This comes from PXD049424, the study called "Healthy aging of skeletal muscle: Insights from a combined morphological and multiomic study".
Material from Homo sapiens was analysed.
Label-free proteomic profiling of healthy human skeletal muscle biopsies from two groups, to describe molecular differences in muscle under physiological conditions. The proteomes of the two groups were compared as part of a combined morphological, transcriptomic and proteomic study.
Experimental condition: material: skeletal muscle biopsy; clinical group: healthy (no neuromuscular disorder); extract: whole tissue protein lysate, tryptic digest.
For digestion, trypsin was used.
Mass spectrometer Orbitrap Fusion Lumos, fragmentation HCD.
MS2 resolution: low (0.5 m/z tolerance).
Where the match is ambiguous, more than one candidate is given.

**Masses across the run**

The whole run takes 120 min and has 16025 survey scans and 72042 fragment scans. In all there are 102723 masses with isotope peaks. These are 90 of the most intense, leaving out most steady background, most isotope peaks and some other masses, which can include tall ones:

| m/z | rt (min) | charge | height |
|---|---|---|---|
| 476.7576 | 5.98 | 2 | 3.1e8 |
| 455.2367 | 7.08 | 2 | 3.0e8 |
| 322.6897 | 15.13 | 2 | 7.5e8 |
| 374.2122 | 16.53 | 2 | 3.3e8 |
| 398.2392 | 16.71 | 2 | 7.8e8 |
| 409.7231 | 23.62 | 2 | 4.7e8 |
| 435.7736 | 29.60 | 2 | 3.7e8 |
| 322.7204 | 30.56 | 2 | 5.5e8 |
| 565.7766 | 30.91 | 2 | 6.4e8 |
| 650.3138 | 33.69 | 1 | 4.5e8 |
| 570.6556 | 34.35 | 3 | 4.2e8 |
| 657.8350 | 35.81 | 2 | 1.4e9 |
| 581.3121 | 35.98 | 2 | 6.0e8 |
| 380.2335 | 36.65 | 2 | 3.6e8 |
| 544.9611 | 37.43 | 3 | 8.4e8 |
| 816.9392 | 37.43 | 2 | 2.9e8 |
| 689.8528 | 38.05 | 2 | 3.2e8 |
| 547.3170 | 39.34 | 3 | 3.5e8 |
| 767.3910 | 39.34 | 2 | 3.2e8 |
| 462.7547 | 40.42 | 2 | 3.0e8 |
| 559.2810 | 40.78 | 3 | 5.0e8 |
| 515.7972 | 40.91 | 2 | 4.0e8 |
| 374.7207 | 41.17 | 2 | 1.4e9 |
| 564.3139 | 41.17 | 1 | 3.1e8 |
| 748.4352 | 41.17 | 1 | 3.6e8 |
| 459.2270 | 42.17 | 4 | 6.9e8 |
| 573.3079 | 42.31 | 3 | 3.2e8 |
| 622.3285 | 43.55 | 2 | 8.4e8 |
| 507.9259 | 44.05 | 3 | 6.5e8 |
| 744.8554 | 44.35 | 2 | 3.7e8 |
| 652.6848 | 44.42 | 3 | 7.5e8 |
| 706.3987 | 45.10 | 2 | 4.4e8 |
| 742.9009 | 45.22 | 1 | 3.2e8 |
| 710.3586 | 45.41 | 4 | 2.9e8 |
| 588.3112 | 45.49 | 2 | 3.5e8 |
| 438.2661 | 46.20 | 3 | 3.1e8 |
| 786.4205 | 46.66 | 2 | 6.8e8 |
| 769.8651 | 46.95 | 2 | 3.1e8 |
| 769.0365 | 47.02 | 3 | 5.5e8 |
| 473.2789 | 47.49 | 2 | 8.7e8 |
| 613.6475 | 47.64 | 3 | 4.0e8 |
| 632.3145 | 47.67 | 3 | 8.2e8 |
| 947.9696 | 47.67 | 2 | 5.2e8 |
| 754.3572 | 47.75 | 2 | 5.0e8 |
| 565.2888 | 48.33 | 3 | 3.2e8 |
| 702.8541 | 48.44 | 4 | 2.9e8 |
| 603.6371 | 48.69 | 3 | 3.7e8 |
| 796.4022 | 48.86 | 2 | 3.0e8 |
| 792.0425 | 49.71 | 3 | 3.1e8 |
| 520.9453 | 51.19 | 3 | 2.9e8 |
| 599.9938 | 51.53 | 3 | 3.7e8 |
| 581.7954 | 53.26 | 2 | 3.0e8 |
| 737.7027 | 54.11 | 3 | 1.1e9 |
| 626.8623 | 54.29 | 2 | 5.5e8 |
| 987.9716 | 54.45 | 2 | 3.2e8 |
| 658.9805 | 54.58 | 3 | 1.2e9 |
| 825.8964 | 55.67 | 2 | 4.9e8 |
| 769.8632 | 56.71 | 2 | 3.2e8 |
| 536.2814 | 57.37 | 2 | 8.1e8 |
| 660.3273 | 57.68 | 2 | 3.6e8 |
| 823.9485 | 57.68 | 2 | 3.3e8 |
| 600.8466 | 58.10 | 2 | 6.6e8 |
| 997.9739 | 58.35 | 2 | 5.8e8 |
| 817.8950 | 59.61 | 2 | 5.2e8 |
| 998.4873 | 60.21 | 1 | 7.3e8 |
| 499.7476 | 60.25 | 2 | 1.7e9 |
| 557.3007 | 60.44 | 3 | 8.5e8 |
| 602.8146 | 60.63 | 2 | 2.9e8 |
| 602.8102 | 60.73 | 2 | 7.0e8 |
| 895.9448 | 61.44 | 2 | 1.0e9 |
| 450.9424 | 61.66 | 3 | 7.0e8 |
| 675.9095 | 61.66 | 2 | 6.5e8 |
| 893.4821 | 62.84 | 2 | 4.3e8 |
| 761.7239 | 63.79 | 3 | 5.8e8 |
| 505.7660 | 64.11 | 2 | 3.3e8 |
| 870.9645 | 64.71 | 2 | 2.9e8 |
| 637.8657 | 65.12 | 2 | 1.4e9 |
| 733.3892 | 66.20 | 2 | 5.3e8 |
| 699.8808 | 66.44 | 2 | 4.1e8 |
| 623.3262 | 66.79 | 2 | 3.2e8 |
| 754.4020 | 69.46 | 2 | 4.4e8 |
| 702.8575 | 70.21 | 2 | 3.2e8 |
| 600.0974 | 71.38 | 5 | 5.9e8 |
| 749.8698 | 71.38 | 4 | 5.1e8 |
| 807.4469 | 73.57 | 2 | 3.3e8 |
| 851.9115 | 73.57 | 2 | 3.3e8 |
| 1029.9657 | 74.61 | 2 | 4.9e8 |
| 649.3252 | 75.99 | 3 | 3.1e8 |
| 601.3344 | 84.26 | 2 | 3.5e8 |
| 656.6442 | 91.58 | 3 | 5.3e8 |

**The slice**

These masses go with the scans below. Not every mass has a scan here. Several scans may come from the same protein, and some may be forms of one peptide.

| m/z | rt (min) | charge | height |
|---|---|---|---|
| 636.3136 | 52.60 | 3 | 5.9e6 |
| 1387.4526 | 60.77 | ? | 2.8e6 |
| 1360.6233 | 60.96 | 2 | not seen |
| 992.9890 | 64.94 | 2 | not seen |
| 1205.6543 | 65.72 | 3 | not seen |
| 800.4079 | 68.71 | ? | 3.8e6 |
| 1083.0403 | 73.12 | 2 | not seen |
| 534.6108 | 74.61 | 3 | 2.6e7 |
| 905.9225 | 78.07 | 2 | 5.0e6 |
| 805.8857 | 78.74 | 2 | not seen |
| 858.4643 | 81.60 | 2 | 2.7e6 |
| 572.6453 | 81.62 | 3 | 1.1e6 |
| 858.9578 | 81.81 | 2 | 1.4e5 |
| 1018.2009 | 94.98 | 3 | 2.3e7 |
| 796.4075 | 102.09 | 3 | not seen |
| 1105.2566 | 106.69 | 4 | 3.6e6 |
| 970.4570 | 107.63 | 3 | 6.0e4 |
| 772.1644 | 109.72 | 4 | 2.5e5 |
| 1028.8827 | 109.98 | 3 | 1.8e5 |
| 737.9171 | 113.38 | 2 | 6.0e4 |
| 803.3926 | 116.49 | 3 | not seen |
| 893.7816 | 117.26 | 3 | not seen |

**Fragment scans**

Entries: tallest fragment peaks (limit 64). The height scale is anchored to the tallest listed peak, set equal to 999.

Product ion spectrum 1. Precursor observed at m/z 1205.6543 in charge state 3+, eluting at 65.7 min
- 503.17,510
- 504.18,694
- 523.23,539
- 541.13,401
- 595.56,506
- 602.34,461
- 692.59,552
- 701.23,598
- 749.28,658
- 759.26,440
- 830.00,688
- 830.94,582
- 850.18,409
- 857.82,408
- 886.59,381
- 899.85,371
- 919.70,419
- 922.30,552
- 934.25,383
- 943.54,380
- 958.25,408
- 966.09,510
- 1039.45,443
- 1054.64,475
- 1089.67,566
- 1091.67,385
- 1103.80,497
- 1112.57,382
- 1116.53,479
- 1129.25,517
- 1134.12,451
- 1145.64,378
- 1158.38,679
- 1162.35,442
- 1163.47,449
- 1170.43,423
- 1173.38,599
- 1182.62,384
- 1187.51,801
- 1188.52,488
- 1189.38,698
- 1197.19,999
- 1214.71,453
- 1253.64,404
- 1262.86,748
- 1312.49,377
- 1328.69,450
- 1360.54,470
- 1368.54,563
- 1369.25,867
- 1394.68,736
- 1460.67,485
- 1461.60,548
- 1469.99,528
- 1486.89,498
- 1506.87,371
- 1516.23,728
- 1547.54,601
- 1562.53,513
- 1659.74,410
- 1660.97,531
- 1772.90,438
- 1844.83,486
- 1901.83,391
What each peak is: y(4) (503.17), y(5) (602.34), b(17)++ (886.59), y(18)++ (922.30), b(10) (1089.67), y(10) (1116.53), y(11) (1187.51), y(11) 13C (1188.52), y(14) (1460.67), b(30)++ (1506.87)
First choice: RKPVLPALTINPTIAEGPSPTSEGASEANLVDLQK selected as M+1 (60%); something unlisted (40%)
Protein: Dual specificity mitogen-activated protein kinase kinase 2 (MAP2K2, P36507), if the peptide is right

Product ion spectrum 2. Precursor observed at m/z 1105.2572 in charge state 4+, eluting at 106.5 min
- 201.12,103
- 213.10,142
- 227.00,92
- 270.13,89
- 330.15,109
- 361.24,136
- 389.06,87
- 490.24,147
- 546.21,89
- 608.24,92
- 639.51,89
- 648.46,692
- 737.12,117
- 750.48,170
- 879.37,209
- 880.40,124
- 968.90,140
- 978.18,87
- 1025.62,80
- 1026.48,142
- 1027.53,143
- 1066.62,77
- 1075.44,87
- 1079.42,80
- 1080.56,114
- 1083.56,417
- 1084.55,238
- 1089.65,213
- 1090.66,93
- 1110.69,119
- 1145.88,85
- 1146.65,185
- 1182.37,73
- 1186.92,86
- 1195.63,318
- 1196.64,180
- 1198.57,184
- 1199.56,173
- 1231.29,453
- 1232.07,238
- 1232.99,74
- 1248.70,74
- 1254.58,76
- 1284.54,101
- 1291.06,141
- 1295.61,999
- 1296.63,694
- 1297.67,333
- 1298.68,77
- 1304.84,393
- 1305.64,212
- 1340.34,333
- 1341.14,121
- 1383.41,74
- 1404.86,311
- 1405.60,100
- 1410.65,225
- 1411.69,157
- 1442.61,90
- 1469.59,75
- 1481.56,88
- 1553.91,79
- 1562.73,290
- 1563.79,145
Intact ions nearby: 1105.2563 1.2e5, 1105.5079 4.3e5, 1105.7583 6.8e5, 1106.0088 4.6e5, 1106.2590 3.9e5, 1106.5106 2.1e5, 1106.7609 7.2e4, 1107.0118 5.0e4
What each peak is: y(3) (361.24), y(4) (490.24), y(11)++ (648.46), y(6) (750.48), y(7) (879.37), y(7) 13C (880.40), y(8) (1026.48), y(9)-NH3 (1066.62), b(9) (1079.42), y(9) (1083.56), y(9) 13C (1084.55), b(18)++ (1089.65), b(19)++ (1145.88), b(20)++ (1195.63), y(10) (1198.57), y(10) 13C (1199.56), b(21)++ (1231.29), y(11) (1295.61), y(11) 13C (1296.63), b(22)++ (1304.84), b(23)++ (1340.34), b(24)++ (1404.86), y(12) (1410.65), y(12) 13C (1411.69), b(25)++ (1469.59), y(13) or a(12) (1481.56)
First choice: LKPESMYETWEDDMDGIHIVAFAEEADPDGFEFLETLK (99%)
Protein: Calsequestrin-1 (CASQ1, P31415)

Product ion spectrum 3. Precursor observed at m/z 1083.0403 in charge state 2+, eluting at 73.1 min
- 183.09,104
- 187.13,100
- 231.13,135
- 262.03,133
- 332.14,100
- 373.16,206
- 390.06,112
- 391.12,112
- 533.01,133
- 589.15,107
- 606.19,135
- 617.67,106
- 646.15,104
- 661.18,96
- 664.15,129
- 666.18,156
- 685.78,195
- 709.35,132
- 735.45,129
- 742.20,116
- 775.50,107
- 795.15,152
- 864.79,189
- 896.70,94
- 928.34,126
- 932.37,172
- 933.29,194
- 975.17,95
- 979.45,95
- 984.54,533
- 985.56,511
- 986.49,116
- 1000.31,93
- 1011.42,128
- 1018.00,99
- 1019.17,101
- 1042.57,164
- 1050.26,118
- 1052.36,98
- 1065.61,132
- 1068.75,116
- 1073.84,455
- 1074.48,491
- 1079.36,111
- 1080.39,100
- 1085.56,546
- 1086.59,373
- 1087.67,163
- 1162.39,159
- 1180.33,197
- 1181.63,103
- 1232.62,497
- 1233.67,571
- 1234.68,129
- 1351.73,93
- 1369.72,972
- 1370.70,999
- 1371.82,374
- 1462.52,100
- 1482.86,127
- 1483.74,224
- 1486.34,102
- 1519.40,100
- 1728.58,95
What each peak is: y(2) (262.03), b(6)-H2O (664.15), y(12)++ (685.78), y(7) (775.50), b(7) (795.15), b(8) (932.37), y(17)++ (975.17), y(9) (985.56), y(9) 13C (986.49), p-H2O++ (1074.48), b(9) (1079.36), y(10) (1086.59), y(10) 13C (1087.67), b(10)-H2O (1162.39), b(10) (1180.33), y(11) (1233.67), y(11) 13C (1234.68), y(12) (1370.70), y(12) 13C (1371.82), y(13) (1483.74)
First choice: ESGYNMIHFTPLQ[Deamidated]TLGLSR (95%)
Protein: Glycogen debranching enzyme (AGL, P35573)

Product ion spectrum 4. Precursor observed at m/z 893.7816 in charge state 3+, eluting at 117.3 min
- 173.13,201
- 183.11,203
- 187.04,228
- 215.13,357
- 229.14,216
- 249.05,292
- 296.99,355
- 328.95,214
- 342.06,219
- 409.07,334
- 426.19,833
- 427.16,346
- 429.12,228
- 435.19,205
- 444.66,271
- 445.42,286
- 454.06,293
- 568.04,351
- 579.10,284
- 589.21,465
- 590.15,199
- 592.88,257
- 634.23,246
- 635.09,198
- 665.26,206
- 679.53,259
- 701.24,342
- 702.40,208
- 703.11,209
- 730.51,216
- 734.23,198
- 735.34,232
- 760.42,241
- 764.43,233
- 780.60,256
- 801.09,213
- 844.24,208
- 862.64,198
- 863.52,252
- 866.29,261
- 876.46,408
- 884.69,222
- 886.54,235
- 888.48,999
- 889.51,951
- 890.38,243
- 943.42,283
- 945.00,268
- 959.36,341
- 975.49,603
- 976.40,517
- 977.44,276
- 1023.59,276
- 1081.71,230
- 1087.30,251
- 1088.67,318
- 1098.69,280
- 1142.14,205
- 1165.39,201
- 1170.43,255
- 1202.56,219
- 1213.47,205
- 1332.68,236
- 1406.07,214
What each peak is: b(2) (183.11), b(3) (296.99), b(4)-NH3 (409.07), b(4) (426.19), y(3) (435.19), b(5) (589.21), b(5) 13C (590.15), b(12)-H2O++ (730.51), y(8) (888.48), b(16)++ (945.00), b(8) (959.36), y(9) (975.49), y(10) (1088.67), y(11) (1202.56)
First choice: [Formyl]-GPNEYIQEIEFENLSPGSVIIFR (90%)
Protein: Glycogen debranching enzyme (AGL, P35573)

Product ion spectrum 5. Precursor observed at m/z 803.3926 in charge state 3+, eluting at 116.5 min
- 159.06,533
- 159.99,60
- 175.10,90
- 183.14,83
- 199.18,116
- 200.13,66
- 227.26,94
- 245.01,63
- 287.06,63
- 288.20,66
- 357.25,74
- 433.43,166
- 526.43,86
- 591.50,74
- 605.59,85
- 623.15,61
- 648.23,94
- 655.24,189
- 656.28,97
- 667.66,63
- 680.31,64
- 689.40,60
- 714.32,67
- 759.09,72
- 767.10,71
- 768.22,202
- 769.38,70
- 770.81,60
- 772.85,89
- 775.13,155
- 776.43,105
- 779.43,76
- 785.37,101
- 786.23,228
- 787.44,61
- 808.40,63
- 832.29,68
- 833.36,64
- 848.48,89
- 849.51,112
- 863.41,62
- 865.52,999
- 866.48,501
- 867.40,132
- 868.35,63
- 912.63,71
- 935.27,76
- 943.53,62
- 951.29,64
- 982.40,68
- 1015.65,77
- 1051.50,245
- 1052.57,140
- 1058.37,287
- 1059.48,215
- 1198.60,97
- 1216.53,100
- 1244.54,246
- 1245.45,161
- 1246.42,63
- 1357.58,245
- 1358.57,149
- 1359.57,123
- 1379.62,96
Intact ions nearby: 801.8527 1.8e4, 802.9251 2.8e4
What each peak is: W immonium (159.06), y(1) (175.10), y(2) (288.20), y(7)++ (433.43), y(8)++ (526.43), y(5) (655.24), y(5) 13C (656.28), y(6) (768.22), y(6) 13C (769.38), b(6) or y(18)+++ (775.13), y(13)-H2O++ (808.40), b(7) (832.29), y(7)-NH3 (848.48), y(7) (865.52), y(7) 13C (866.48), y(8) (1051.50), y(8) 13C (1052.57), b(9) (1058.37), b(9) 13C (1059.48), b(10) (1244.54), b(10) 13C (1245.45), b(11) (1357.58), b(11) 13C (1358.57)
First choice: [Formyl]-GFNYHQGPEWLWPIGYFLR (45%); something unlisted (55%)
Protein: Glycogen debranching enzyme (AGL, P35573), if the peptide is right

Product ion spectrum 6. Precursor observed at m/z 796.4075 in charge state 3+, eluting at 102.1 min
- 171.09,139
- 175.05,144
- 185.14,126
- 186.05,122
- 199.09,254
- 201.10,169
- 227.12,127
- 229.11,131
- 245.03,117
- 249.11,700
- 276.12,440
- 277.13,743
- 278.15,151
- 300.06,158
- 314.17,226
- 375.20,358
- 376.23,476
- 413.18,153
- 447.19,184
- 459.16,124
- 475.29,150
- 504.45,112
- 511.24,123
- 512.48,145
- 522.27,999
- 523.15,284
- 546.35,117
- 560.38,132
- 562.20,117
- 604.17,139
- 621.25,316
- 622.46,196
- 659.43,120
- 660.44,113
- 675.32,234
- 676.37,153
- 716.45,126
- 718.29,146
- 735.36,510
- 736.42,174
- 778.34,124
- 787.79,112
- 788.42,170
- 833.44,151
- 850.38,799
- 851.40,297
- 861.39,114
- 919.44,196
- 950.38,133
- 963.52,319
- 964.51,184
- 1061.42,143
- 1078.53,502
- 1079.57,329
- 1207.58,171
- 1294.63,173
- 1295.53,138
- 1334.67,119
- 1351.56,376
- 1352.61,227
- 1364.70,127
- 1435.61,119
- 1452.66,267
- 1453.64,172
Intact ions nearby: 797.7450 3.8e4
What each peak is: y(1) (175.05), a(2) (249.11), y(2) (276.12), b(2) (277.13), y(3) (375.20), b(3) (376.23), b(4) (475.29), y(4) (522.27), y(4) 13C (523.15), b(5) (546.35), y(10)++ (604.17), y(5) (621.25), b(6) (675.32), y(6) (735.36), y(6) 13C (736.42), b(7) (788.42), y(7) (850.38), y(7) 13C (851.40), y(8) (963.52), y(8) 13C (964.51), y(9) (1078.53), y(9) 13C (1079.57), y(10) (1207.58), y(11) (1294.63), y(11) 13C (1295.53), y(12) (1351.56), y(12) 13C (1352.61), y(13)-NH3 (1435.61), y(13) (1452.66), y(13) 13C (1453.64)
First choice: LYVVAELFTGSEDLDNVFVTR (99%)
Protein: Glycogen debranching enzyme (AGL, P35573)

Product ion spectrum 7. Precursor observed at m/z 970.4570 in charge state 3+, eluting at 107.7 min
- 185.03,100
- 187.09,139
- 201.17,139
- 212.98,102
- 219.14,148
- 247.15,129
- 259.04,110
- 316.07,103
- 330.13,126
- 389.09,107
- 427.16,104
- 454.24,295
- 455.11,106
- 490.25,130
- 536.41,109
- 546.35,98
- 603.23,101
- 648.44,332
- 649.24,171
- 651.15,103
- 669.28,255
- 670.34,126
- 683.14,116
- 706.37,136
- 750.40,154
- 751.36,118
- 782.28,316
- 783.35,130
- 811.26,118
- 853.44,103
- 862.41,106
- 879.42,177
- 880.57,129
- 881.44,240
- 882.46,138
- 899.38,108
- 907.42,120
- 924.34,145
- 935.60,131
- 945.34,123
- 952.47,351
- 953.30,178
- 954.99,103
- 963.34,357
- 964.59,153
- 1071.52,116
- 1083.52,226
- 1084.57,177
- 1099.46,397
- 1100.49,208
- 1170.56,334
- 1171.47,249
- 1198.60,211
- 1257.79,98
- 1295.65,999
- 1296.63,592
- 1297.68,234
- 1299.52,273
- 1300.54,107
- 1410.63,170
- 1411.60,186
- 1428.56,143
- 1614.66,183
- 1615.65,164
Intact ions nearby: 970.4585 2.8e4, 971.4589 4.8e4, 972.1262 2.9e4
Compared with scan 2, the neutral mass is about 1508.65 Da lighter. Recurring here: that scan's y(4), y(6), y(7), y(9), y(10), y(11), y(11)++ and y(12).
What each peak is: b(2) (247.15), y(4) (490.25), y(5) (603.23), y(11)++ (648.44), b(6)-H2O (651.15), b(6) (669.28), b(6) 13C (670.34), y(6) (750.40), b(7) (782.28), b(7) 13C (783.35), y(7)-NH3 (862.41), y(7) (879.42), y(7) 13C (880.57), b(8) (881.44), b(8) 13C (882.46), b(9) (952.47), b(9) 13C (953.30), p-H2O+++ (964.59), a(10) or b(20)-H2O++ (1071.52), y(9) (1083.52), y(9) 13C (1084.57), b(10) (1099.46), b(10) 13C (1100.49), b(11) (1170.56), b(11) 13C (1171.47), y(10) (1198.60), y(11) (1295.65), y(11) 13C (1296.63), b(12) (1299.52), b(12) 13C (1300.54), y(12) (1410.63), y(12) 13C (1411.60), b(13) (1428.56), b(15) (1614.66), b(15) 13C (1615.65)
First choice: DMDGIHIVAFAEEADPDGFEFLETLK (99%)
Protein: Calsequestrin-1 (CASQ1, P31415)

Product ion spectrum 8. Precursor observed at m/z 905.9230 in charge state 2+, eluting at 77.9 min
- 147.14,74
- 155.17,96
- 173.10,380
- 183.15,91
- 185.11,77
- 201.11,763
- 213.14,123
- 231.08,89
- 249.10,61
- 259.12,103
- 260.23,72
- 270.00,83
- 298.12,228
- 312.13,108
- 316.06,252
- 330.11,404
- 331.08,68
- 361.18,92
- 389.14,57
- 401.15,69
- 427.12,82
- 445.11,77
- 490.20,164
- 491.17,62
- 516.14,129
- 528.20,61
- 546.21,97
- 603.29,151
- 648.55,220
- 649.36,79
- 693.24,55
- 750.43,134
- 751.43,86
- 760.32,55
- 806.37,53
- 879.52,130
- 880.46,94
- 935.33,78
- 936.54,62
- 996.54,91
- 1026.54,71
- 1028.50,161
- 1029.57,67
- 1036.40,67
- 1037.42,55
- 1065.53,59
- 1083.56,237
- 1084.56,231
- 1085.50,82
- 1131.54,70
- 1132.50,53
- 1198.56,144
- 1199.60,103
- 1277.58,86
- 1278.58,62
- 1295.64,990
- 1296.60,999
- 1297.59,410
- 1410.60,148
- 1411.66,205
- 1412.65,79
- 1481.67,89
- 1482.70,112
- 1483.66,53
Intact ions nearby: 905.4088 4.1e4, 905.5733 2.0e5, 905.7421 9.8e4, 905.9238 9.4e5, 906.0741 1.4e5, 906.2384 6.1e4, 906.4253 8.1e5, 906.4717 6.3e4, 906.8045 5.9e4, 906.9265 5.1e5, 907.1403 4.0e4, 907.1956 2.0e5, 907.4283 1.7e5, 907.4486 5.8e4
Relative to scan 7, the neutral mass is about 1098.52 Da lighter. The peaks in common include that scan's y(5), y(6), y(7), y(9), y(10), y(11), y(11)++ and y(12). Shifted by that mass: that scan's b(12) to 201.11 (b(2) here), b(13) to 330.11 (b(3) here), b(15) to 516.14 (b(5) here).
What each peak is: y(1) (147.14), a(2) (173.10), b(2)-H2O (183.15), b(2) (201.11), b(3)-H2O (312.13), b(3) (330.11), y(3) (361.18), b(4) (401.15), y(4) (490.20), y(4) 13C (491.17), b(5) (516.14), y(5) (603.29), y(11)++ (648.55), y(6) (750.43), y(14)++ (806.37), y(7) (879.52), y(7) 13C (880.46), y(8) (1026.54), y(9)-H2O (1065.53), y(9) (1083.56), y(10) (1198.56), y(10) 13C (1199.60), y(11)-H2O (1277.58), y(11) (1295.64), y(11) 13C (1296.60), y(12) (1410.60), y(13) (1481.67)
First choice: AEEADPDGFEFLETLK (99%)
Protein: Calsequestrin-1 (CASQ1, P31415)

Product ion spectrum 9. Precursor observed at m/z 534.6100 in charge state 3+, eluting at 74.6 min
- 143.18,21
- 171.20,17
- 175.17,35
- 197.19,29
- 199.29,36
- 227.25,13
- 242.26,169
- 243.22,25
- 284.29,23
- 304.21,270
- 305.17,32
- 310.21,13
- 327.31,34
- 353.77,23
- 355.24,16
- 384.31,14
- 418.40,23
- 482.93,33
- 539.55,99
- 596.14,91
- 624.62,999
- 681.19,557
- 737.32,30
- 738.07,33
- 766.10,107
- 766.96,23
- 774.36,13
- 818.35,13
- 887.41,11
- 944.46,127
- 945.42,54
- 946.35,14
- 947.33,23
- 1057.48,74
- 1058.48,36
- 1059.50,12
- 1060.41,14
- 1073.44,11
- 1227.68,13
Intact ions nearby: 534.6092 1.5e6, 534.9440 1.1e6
What each peak is: none
First choice: not identified

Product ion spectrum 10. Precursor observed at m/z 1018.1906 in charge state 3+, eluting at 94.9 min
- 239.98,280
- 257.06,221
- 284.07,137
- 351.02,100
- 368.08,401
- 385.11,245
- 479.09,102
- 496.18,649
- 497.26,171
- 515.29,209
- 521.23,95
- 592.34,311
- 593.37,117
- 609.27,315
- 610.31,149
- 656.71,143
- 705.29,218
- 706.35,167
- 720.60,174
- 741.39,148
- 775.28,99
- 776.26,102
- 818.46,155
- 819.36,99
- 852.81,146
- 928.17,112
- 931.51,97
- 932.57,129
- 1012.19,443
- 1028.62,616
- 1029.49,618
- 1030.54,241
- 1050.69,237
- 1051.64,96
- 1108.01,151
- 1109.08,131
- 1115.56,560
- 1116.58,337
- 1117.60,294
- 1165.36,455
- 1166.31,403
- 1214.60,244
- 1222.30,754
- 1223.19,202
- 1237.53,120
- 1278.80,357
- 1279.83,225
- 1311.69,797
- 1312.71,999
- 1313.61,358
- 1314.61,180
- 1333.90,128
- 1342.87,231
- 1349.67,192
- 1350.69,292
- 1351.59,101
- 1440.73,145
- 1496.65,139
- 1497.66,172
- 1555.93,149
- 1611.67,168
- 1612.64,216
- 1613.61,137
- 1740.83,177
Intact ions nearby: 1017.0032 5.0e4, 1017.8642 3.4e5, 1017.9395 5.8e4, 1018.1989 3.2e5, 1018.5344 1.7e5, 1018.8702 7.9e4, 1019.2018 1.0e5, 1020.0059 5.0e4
What each peak is: none
First choice: no reliable match

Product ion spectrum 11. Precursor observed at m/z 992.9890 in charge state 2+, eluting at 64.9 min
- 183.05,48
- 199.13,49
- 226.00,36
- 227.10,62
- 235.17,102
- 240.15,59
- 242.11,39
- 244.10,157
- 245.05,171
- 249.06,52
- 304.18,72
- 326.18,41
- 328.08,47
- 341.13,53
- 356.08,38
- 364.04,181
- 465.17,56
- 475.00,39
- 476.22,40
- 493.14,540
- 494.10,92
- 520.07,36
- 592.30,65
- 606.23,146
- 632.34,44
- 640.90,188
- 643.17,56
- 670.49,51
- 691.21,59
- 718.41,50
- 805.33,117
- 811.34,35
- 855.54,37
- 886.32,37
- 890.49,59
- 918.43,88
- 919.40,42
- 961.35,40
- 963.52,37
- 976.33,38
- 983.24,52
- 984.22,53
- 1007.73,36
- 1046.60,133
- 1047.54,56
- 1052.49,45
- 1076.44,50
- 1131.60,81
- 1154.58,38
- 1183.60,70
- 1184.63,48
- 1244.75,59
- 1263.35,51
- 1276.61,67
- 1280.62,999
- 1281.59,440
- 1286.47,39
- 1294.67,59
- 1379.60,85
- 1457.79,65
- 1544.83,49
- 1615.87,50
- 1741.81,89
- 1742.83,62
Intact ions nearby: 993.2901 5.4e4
What each peak is: b(2) (249.06), y(2) (304.18), b(3) (364.04), a(4) (465.17), b(4)-H2O (475.00), b(4) (493.14), b(4) 13C (494.10), y(4) (520.07), y(10)++ (592.30), b(5) (606.23), y(11)++ (640.90), y(6) (718.41), y(7) (805.33), y(14)++ (811.34), y(8) (918.43), y(8) 13C (919.40), y(9) (1046.60), y(9) 13C (1047.54), y(10) (1183.60), y(10) 13C (1184.63), y(11) (1280.62), y(11) 13C (1281.59), y(12) (1379.60)
First choice: [Formyl]-GYDELVPHQISVVSEER (90%)
Protein: Glycogen debranching enzyme (AGL, P35573)

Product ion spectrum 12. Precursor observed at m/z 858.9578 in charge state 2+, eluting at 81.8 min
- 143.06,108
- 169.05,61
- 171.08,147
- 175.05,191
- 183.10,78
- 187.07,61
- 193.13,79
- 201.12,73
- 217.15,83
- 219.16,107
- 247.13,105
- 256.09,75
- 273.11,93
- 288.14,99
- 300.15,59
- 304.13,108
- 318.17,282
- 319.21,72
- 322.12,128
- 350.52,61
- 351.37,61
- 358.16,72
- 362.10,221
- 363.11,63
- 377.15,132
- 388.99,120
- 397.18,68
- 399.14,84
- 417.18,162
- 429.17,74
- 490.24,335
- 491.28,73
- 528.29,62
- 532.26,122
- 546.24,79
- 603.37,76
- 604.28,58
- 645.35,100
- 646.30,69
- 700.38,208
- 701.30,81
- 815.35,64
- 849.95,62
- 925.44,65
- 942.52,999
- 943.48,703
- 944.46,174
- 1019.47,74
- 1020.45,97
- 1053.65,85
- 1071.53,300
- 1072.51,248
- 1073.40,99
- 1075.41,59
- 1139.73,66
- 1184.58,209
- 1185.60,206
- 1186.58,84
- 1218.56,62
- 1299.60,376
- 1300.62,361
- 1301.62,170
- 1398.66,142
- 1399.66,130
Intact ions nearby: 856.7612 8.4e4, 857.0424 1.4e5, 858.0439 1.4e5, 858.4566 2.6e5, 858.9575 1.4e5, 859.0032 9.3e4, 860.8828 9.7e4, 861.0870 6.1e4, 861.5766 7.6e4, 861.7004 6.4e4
What each peak is: none
First choice: unknown

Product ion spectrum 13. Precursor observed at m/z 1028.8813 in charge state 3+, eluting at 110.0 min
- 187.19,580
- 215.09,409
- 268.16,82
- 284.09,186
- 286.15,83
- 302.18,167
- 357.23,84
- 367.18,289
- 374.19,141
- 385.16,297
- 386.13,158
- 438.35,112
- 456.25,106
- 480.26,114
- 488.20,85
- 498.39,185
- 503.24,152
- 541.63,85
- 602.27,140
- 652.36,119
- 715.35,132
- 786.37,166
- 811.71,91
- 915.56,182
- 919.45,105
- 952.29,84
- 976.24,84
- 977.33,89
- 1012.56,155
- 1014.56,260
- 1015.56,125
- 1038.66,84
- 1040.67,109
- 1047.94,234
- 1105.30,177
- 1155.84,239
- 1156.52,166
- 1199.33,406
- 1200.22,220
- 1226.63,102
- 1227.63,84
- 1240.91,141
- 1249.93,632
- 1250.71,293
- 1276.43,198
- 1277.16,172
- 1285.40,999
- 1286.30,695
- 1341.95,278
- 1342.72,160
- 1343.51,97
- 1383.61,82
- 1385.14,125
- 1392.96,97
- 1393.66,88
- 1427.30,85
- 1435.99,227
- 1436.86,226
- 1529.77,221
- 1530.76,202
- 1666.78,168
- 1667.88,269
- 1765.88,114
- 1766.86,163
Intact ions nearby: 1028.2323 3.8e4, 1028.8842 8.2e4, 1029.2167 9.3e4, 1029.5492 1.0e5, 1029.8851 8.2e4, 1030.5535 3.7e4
What each peak is: a(2) (187.19), b(2) (215.09), b(3)-H2O (284.09), b(3) (302.18), y(3)-NH3 (357.23), y(3) (374.19), b(4)-H2O (385.16), b(5)-H2O (498.39), y(4) (503.24), y(5) (602.27), y(6) (715.35), y(7) (786.37), y(8) (915.56), y(19)++ (1012.56), y(9) (1014.56), y(9) 13C (1015.56), y(20)-H2O++ (1038.66), y(20)++ (1047.94), y(21)++ (1105.30), y(22)++ (1155.84), y(23)++ (1199.33), y(11) (1226.63), y(11) 13C (1227.63), y(24)++ (1249.93), y(25)++ (1285.40), y(26)++ or y(12) (1341.95), y(28)++ (1435.99), y(14) (1529.77), y(14) 13C (1530.76), y(15) (1666.78), y(16) (1765.88)
First choice: TLSTIATSTDAASVVHSTDLVVEAIVENLK (99%)
Protein: Hydroxyacyl-coenzyme A dehydrogenase, mitochondrial (HADH, Q16836)

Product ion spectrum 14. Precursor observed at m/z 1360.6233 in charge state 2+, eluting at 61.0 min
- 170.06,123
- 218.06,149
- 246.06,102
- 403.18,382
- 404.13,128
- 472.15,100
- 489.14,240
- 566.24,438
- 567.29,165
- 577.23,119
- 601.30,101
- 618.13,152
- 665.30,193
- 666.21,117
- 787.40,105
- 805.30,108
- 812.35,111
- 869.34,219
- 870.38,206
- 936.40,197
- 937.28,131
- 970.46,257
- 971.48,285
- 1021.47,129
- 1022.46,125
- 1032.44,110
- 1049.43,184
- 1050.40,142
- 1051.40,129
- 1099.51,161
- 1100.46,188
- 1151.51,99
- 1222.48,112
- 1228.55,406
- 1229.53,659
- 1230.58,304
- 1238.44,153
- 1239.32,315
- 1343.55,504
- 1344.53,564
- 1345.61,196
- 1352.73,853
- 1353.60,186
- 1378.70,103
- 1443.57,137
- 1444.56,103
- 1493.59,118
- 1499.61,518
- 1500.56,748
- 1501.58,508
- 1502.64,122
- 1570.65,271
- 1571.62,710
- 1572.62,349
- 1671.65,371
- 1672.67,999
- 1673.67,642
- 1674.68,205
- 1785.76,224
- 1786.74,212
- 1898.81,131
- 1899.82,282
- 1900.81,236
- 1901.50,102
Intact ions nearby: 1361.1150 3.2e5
What each peak is: a(2) (218.06), b(2) (246.06), y(4) (403.18), y(4) 13C (404.13), b(4)-NH3 (472.15), b(4) (489.14), y(5) (566.24), y(5) 13C (567.29), b(5)-NH3 (601.30), b(5) (618.13), y(6) (665.30), b(7)-NH3 (805.30), y(7) (812.35), y(8) (869.34), b(8) (936.40), b(8) 13C (937.28), y(9) (970.46), a(9) (1021.47), b(9)-NH3 (1032.44), b(9) (1049.43), b(9) 13C (1050.40), y(10) (1099.51), y(11) (1228.55), y(12) (1343.55), y(14) (1499.61), y(15) (1570.65), y(16) (1671.65), y(18) (1898.81)
First choice: NMKDEGFNITAGVDEETGFVYGGNR (99%)
Protein: Glycogen debranching enzyme (AGL, P35573)

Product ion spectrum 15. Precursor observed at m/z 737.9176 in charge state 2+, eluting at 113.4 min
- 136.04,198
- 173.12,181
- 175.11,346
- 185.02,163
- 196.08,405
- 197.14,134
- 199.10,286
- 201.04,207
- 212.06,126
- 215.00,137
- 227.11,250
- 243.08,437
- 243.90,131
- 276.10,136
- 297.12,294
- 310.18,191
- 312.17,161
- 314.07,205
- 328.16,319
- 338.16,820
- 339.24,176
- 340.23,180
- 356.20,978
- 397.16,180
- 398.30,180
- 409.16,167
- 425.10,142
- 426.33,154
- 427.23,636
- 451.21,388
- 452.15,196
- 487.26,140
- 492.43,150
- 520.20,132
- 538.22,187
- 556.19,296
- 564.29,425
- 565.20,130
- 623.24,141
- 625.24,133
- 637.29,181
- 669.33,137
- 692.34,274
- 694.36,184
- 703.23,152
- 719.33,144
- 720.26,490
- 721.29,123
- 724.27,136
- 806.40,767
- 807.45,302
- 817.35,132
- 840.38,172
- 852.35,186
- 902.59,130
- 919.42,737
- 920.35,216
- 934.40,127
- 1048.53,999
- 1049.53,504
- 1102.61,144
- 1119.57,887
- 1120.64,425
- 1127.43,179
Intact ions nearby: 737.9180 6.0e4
What each peak is: Y immonium (136.04), y(1) (175.11), a(2) (215.00), b(2) (243.08), a(3) (328.16), y(2) (338.16), b(3) (356.20), b(4)-H2O (409.16), b(4) (427.23), y(3) (451.21), b(5)-H2O (538.22), b(5) (556.19), y(4) (564.29), y(4) 13C (565.20), b(6) (669.33), y(5) (692.34), y(6) (806.40), y(6) 13C (807.45), y(7) (919.42), y(7) 13C (920.35), y(8) (1048.53), y(8) 13C (1049.53), y(9) (1119.57), y(9) 13C (1120.64)
First choice: [Formyl]-LTLAELNQILYR (85%); something unlisted (15%)
Protein: Glycogen debranching enzyme (AGL, P35573)

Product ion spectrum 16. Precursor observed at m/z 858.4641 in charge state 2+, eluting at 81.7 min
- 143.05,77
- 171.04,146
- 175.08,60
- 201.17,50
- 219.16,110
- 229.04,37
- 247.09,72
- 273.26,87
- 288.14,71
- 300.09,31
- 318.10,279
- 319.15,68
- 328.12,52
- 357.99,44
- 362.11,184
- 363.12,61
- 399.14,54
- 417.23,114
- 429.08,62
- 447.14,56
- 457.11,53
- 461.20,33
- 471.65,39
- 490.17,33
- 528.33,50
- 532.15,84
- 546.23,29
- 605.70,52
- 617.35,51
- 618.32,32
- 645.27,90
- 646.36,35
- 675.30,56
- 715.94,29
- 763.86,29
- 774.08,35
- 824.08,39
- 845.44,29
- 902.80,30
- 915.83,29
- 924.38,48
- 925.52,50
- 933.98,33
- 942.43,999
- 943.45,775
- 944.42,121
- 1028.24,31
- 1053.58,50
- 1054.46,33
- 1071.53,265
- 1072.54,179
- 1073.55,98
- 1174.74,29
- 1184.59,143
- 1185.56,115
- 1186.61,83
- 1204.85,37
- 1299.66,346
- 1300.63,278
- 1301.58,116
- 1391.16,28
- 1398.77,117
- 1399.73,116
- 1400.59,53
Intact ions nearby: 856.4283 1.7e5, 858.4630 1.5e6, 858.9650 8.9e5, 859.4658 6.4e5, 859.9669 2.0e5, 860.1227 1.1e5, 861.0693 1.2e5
What each peak is: a(2) (143.05), b(2) (171.04), y(1) (175.08), y(2) (288.14), b(3)-H2O (300.09), b(3) (318.10), y(3) or b(4) (417.23), y(8)++ (471.65), y(4) or b(5) (532.15), a(6) (617.35), y(5) or b(6) (645.27), y(7) (845.44), y(8)-H2O (924.38), y(8)-NH3 (925.52), y(8) (942.43), y(9) or b(10) (1071.53), y(10) or b(11) (1184.59), y(11) (1299.66), y(11) 13C (1300.63), y(12) (1398.77), y(12) 13C (1399.73)
First choice: AVFVDLEPTVIDEIR (99%)
Protein: Tubulin alpha-4A chain (TUBA4A, P68366)

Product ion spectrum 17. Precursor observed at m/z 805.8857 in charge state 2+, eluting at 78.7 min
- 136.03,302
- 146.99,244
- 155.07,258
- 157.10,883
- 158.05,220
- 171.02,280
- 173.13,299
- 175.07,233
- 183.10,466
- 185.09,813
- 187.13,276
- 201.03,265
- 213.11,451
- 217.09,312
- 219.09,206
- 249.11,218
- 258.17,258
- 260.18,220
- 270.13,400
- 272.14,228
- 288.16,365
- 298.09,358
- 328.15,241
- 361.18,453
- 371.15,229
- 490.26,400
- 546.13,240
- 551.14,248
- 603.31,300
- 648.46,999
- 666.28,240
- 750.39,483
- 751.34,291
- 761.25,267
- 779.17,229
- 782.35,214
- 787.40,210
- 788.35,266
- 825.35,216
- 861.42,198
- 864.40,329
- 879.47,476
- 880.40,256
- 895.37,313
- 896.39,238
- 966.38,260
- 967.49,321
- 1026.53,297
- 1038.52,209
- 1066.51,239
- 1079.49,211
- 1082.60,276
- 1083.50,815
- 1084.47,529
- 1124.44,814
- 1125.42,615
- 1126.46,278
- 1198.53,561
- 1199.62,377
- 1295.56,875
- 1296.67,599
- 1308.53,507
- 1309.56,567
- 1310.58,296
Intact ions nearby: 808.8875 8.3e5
Relative to scan 8, this peptide measures about 200.07 Da lighter. The peaks in common include that scan's y(5), y(6), y(7), y(8), y(9), y(10), y(11) and y(11)++. Shifted by that mass: that scan's b(4) to 201.03 (b(2) here).
What each peak is: y(1) (146.99), a(2) (173.13), b(2)-H2O (183.10), b(2) (201.03), y(2) (260.18), a(3) (288.16), b(3)-H2O (298.09), y(3) (361.18), y(4) (490.26), y(5) (603.31), y(11)++ (648.46), y(6) (750.39), y(6) 13C (751.34), y(7)-H2O or b(8) (861.42), y(7) (879.47), y(7) 13C (880.40), y(8) (1026.53), y(9)-NH3 (1066.51), y(9) (1083.50), y(9) 13C (1084.47), y(10) (1198.53), y(10) 13C (1199.62), y(11) (1295.56), y(11) 13C (1296.67)
First choice: EADPDGFEFLETLK (99%)
Protein: Calsequestrin-1 (CASQ1, P31415)

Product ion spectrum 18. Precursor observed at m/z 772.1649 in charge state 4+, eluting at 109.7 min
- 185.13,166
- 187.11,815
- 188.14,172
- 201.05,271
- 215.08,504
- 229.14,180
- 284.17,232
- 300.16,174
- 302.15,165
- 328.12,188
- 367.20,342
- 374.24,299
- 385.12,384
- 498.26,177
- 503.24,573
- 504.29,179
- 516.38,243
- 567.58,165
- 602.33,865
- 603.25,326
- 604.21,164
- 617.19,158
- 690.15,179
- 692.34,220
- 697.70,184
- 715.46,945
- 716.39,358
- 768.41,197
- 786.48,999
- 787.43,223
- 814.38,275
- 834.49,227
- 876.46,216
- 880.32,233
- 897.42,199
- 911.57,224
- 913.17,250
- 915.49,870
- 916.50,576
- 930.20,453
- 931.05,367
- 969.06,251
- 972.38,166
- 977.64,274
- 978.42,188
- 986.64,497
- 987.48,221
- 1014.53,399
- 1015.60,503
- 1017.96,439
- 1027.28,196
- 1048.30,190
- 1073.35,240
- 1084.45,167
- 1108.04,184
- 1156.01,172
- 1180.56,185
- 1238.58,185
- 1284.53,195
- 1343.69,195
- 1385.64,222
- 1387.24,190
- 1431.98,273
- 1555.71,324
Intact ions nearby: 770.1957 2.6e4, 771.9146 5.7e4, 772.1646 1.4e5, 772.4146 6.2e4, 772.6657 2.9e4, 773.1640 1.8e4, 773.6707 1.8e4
What each peak is: a(2) (187.11), b(2) (215.08), b(3)-H2O (284.17), b(3) (302.15), y(3) (374.24), b(4)-H2O (385.12), b(5)-H2O (498.26), y(4) (503.24), y(4) 13C (504.29), b(5) (516.38), y(5) (602.33), y(5) 13C (603.25), y(6) (715.46), y(6) 13C (716.39), y(7)-H2O (768.41), y(7) (786.48), y(7) 13C (787.43), b(9) (876.46), y(8)-H2O (897.42), y(8) (915.49), y(8) 13C (916.50), b(19)++ (930.20), b(20)-H2O++ (977.64), b(20)++ (986.64), y(9) (1014.53), b(21)-H2O++ (1027.28), y(22)++ (1156.01), b(16) (1555.71)
First choice: TLSTIATSTDAASVVHSTDLVVEAIVENLK selected as M+1 (85%); something unlisted (15%)
Protein: Hydroxyacyl-coenzyme A dehydrogenase, mitochondrial (HADH, Q16836)

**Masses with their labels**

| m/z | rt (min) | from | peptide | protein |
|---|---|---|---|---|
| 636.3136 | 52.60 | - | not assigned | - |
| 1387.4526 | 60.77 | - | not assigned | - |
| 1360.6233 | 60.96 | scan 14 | NMKDEGFNITAGVDEETGFVYGGNR | AGL |
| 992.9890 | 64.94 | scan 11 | [Formyl]-GYDELVPHQISVVSEER | AGL |
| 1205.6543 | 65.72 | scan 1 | RKPVLPALTINPTIAEGPSPTSEGASEANLVDLQK selected as M+1 (uncertain) | MAP2K2, if the peptide is right |
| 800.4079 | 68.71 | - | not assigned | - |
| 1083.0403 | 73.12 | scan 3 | ESGYNMIHFTPLQ[Deamidated]TLGLSR | AGL |
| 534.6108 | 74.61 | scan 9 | not assigned | - |
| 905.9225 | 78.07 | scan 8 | AEEADPDGFEFLETLK | CASQ1 |
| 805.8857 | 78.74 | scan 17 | EADPDGFEFLETLK | CASQ1 |
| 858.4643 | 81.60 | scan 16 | AVFVDLEPTVIDEIR | TUBA4A |
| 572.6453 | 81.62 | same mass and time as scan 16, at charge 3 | AVFVDLEPTVIDEIR | TUBA4A |
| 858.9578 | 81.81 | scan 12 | not assigned | - |
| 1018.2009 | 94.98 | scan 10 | not assigned | - |
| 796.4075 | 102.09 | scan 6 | LYVVAELFTGSEDLDNVFVTR | AGL |
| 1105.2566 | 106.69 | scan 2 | LKPESMYETWEDDMDGIHIVAFAEEADPDGFEFLETLK | CASQ1 |
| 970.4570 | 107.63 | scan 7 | DMDGIHIVAFAEEADPDGFEFLETLK | CASQ1 |
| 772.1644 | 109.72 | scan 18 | TLSTIATSTDAASVVHSTDLVVEAIVENLK selected as M+1 | HADH |
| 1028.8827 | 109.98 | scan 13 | TLSTIATSTDAASVVHSTDLVVEAIVENLK | HADH |
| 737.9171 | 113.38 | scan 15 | [Formyl]-LTLAELNQILYR | AGL |
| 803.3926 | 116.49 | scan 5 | [Formyl]-GFNYHQGPEWLWPIGYFLR (only a guess) | AGL, if the peptide is right |
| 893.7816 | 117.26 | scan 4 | [Formyl]-GPNEYIQEIEFENLSPGSVIIFR | AGL |

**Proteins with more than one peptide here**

- Scans 2, 7, 8 and 17: 4 peptides of Calsequestrin-1 (CASQ1, P31415). These scans cover residues 267-304 of its 396 residues.
- Scans 3, 4, 6, 11, 14 and 15: 6 peptides of Glycogen debranching enzyme (AGL, P35573). These scans cover residues 152-170, 550-570, 659-675, 827-849, 899-910 and 1229-1253 of its 1532 residues. Scan 5 may belong here too.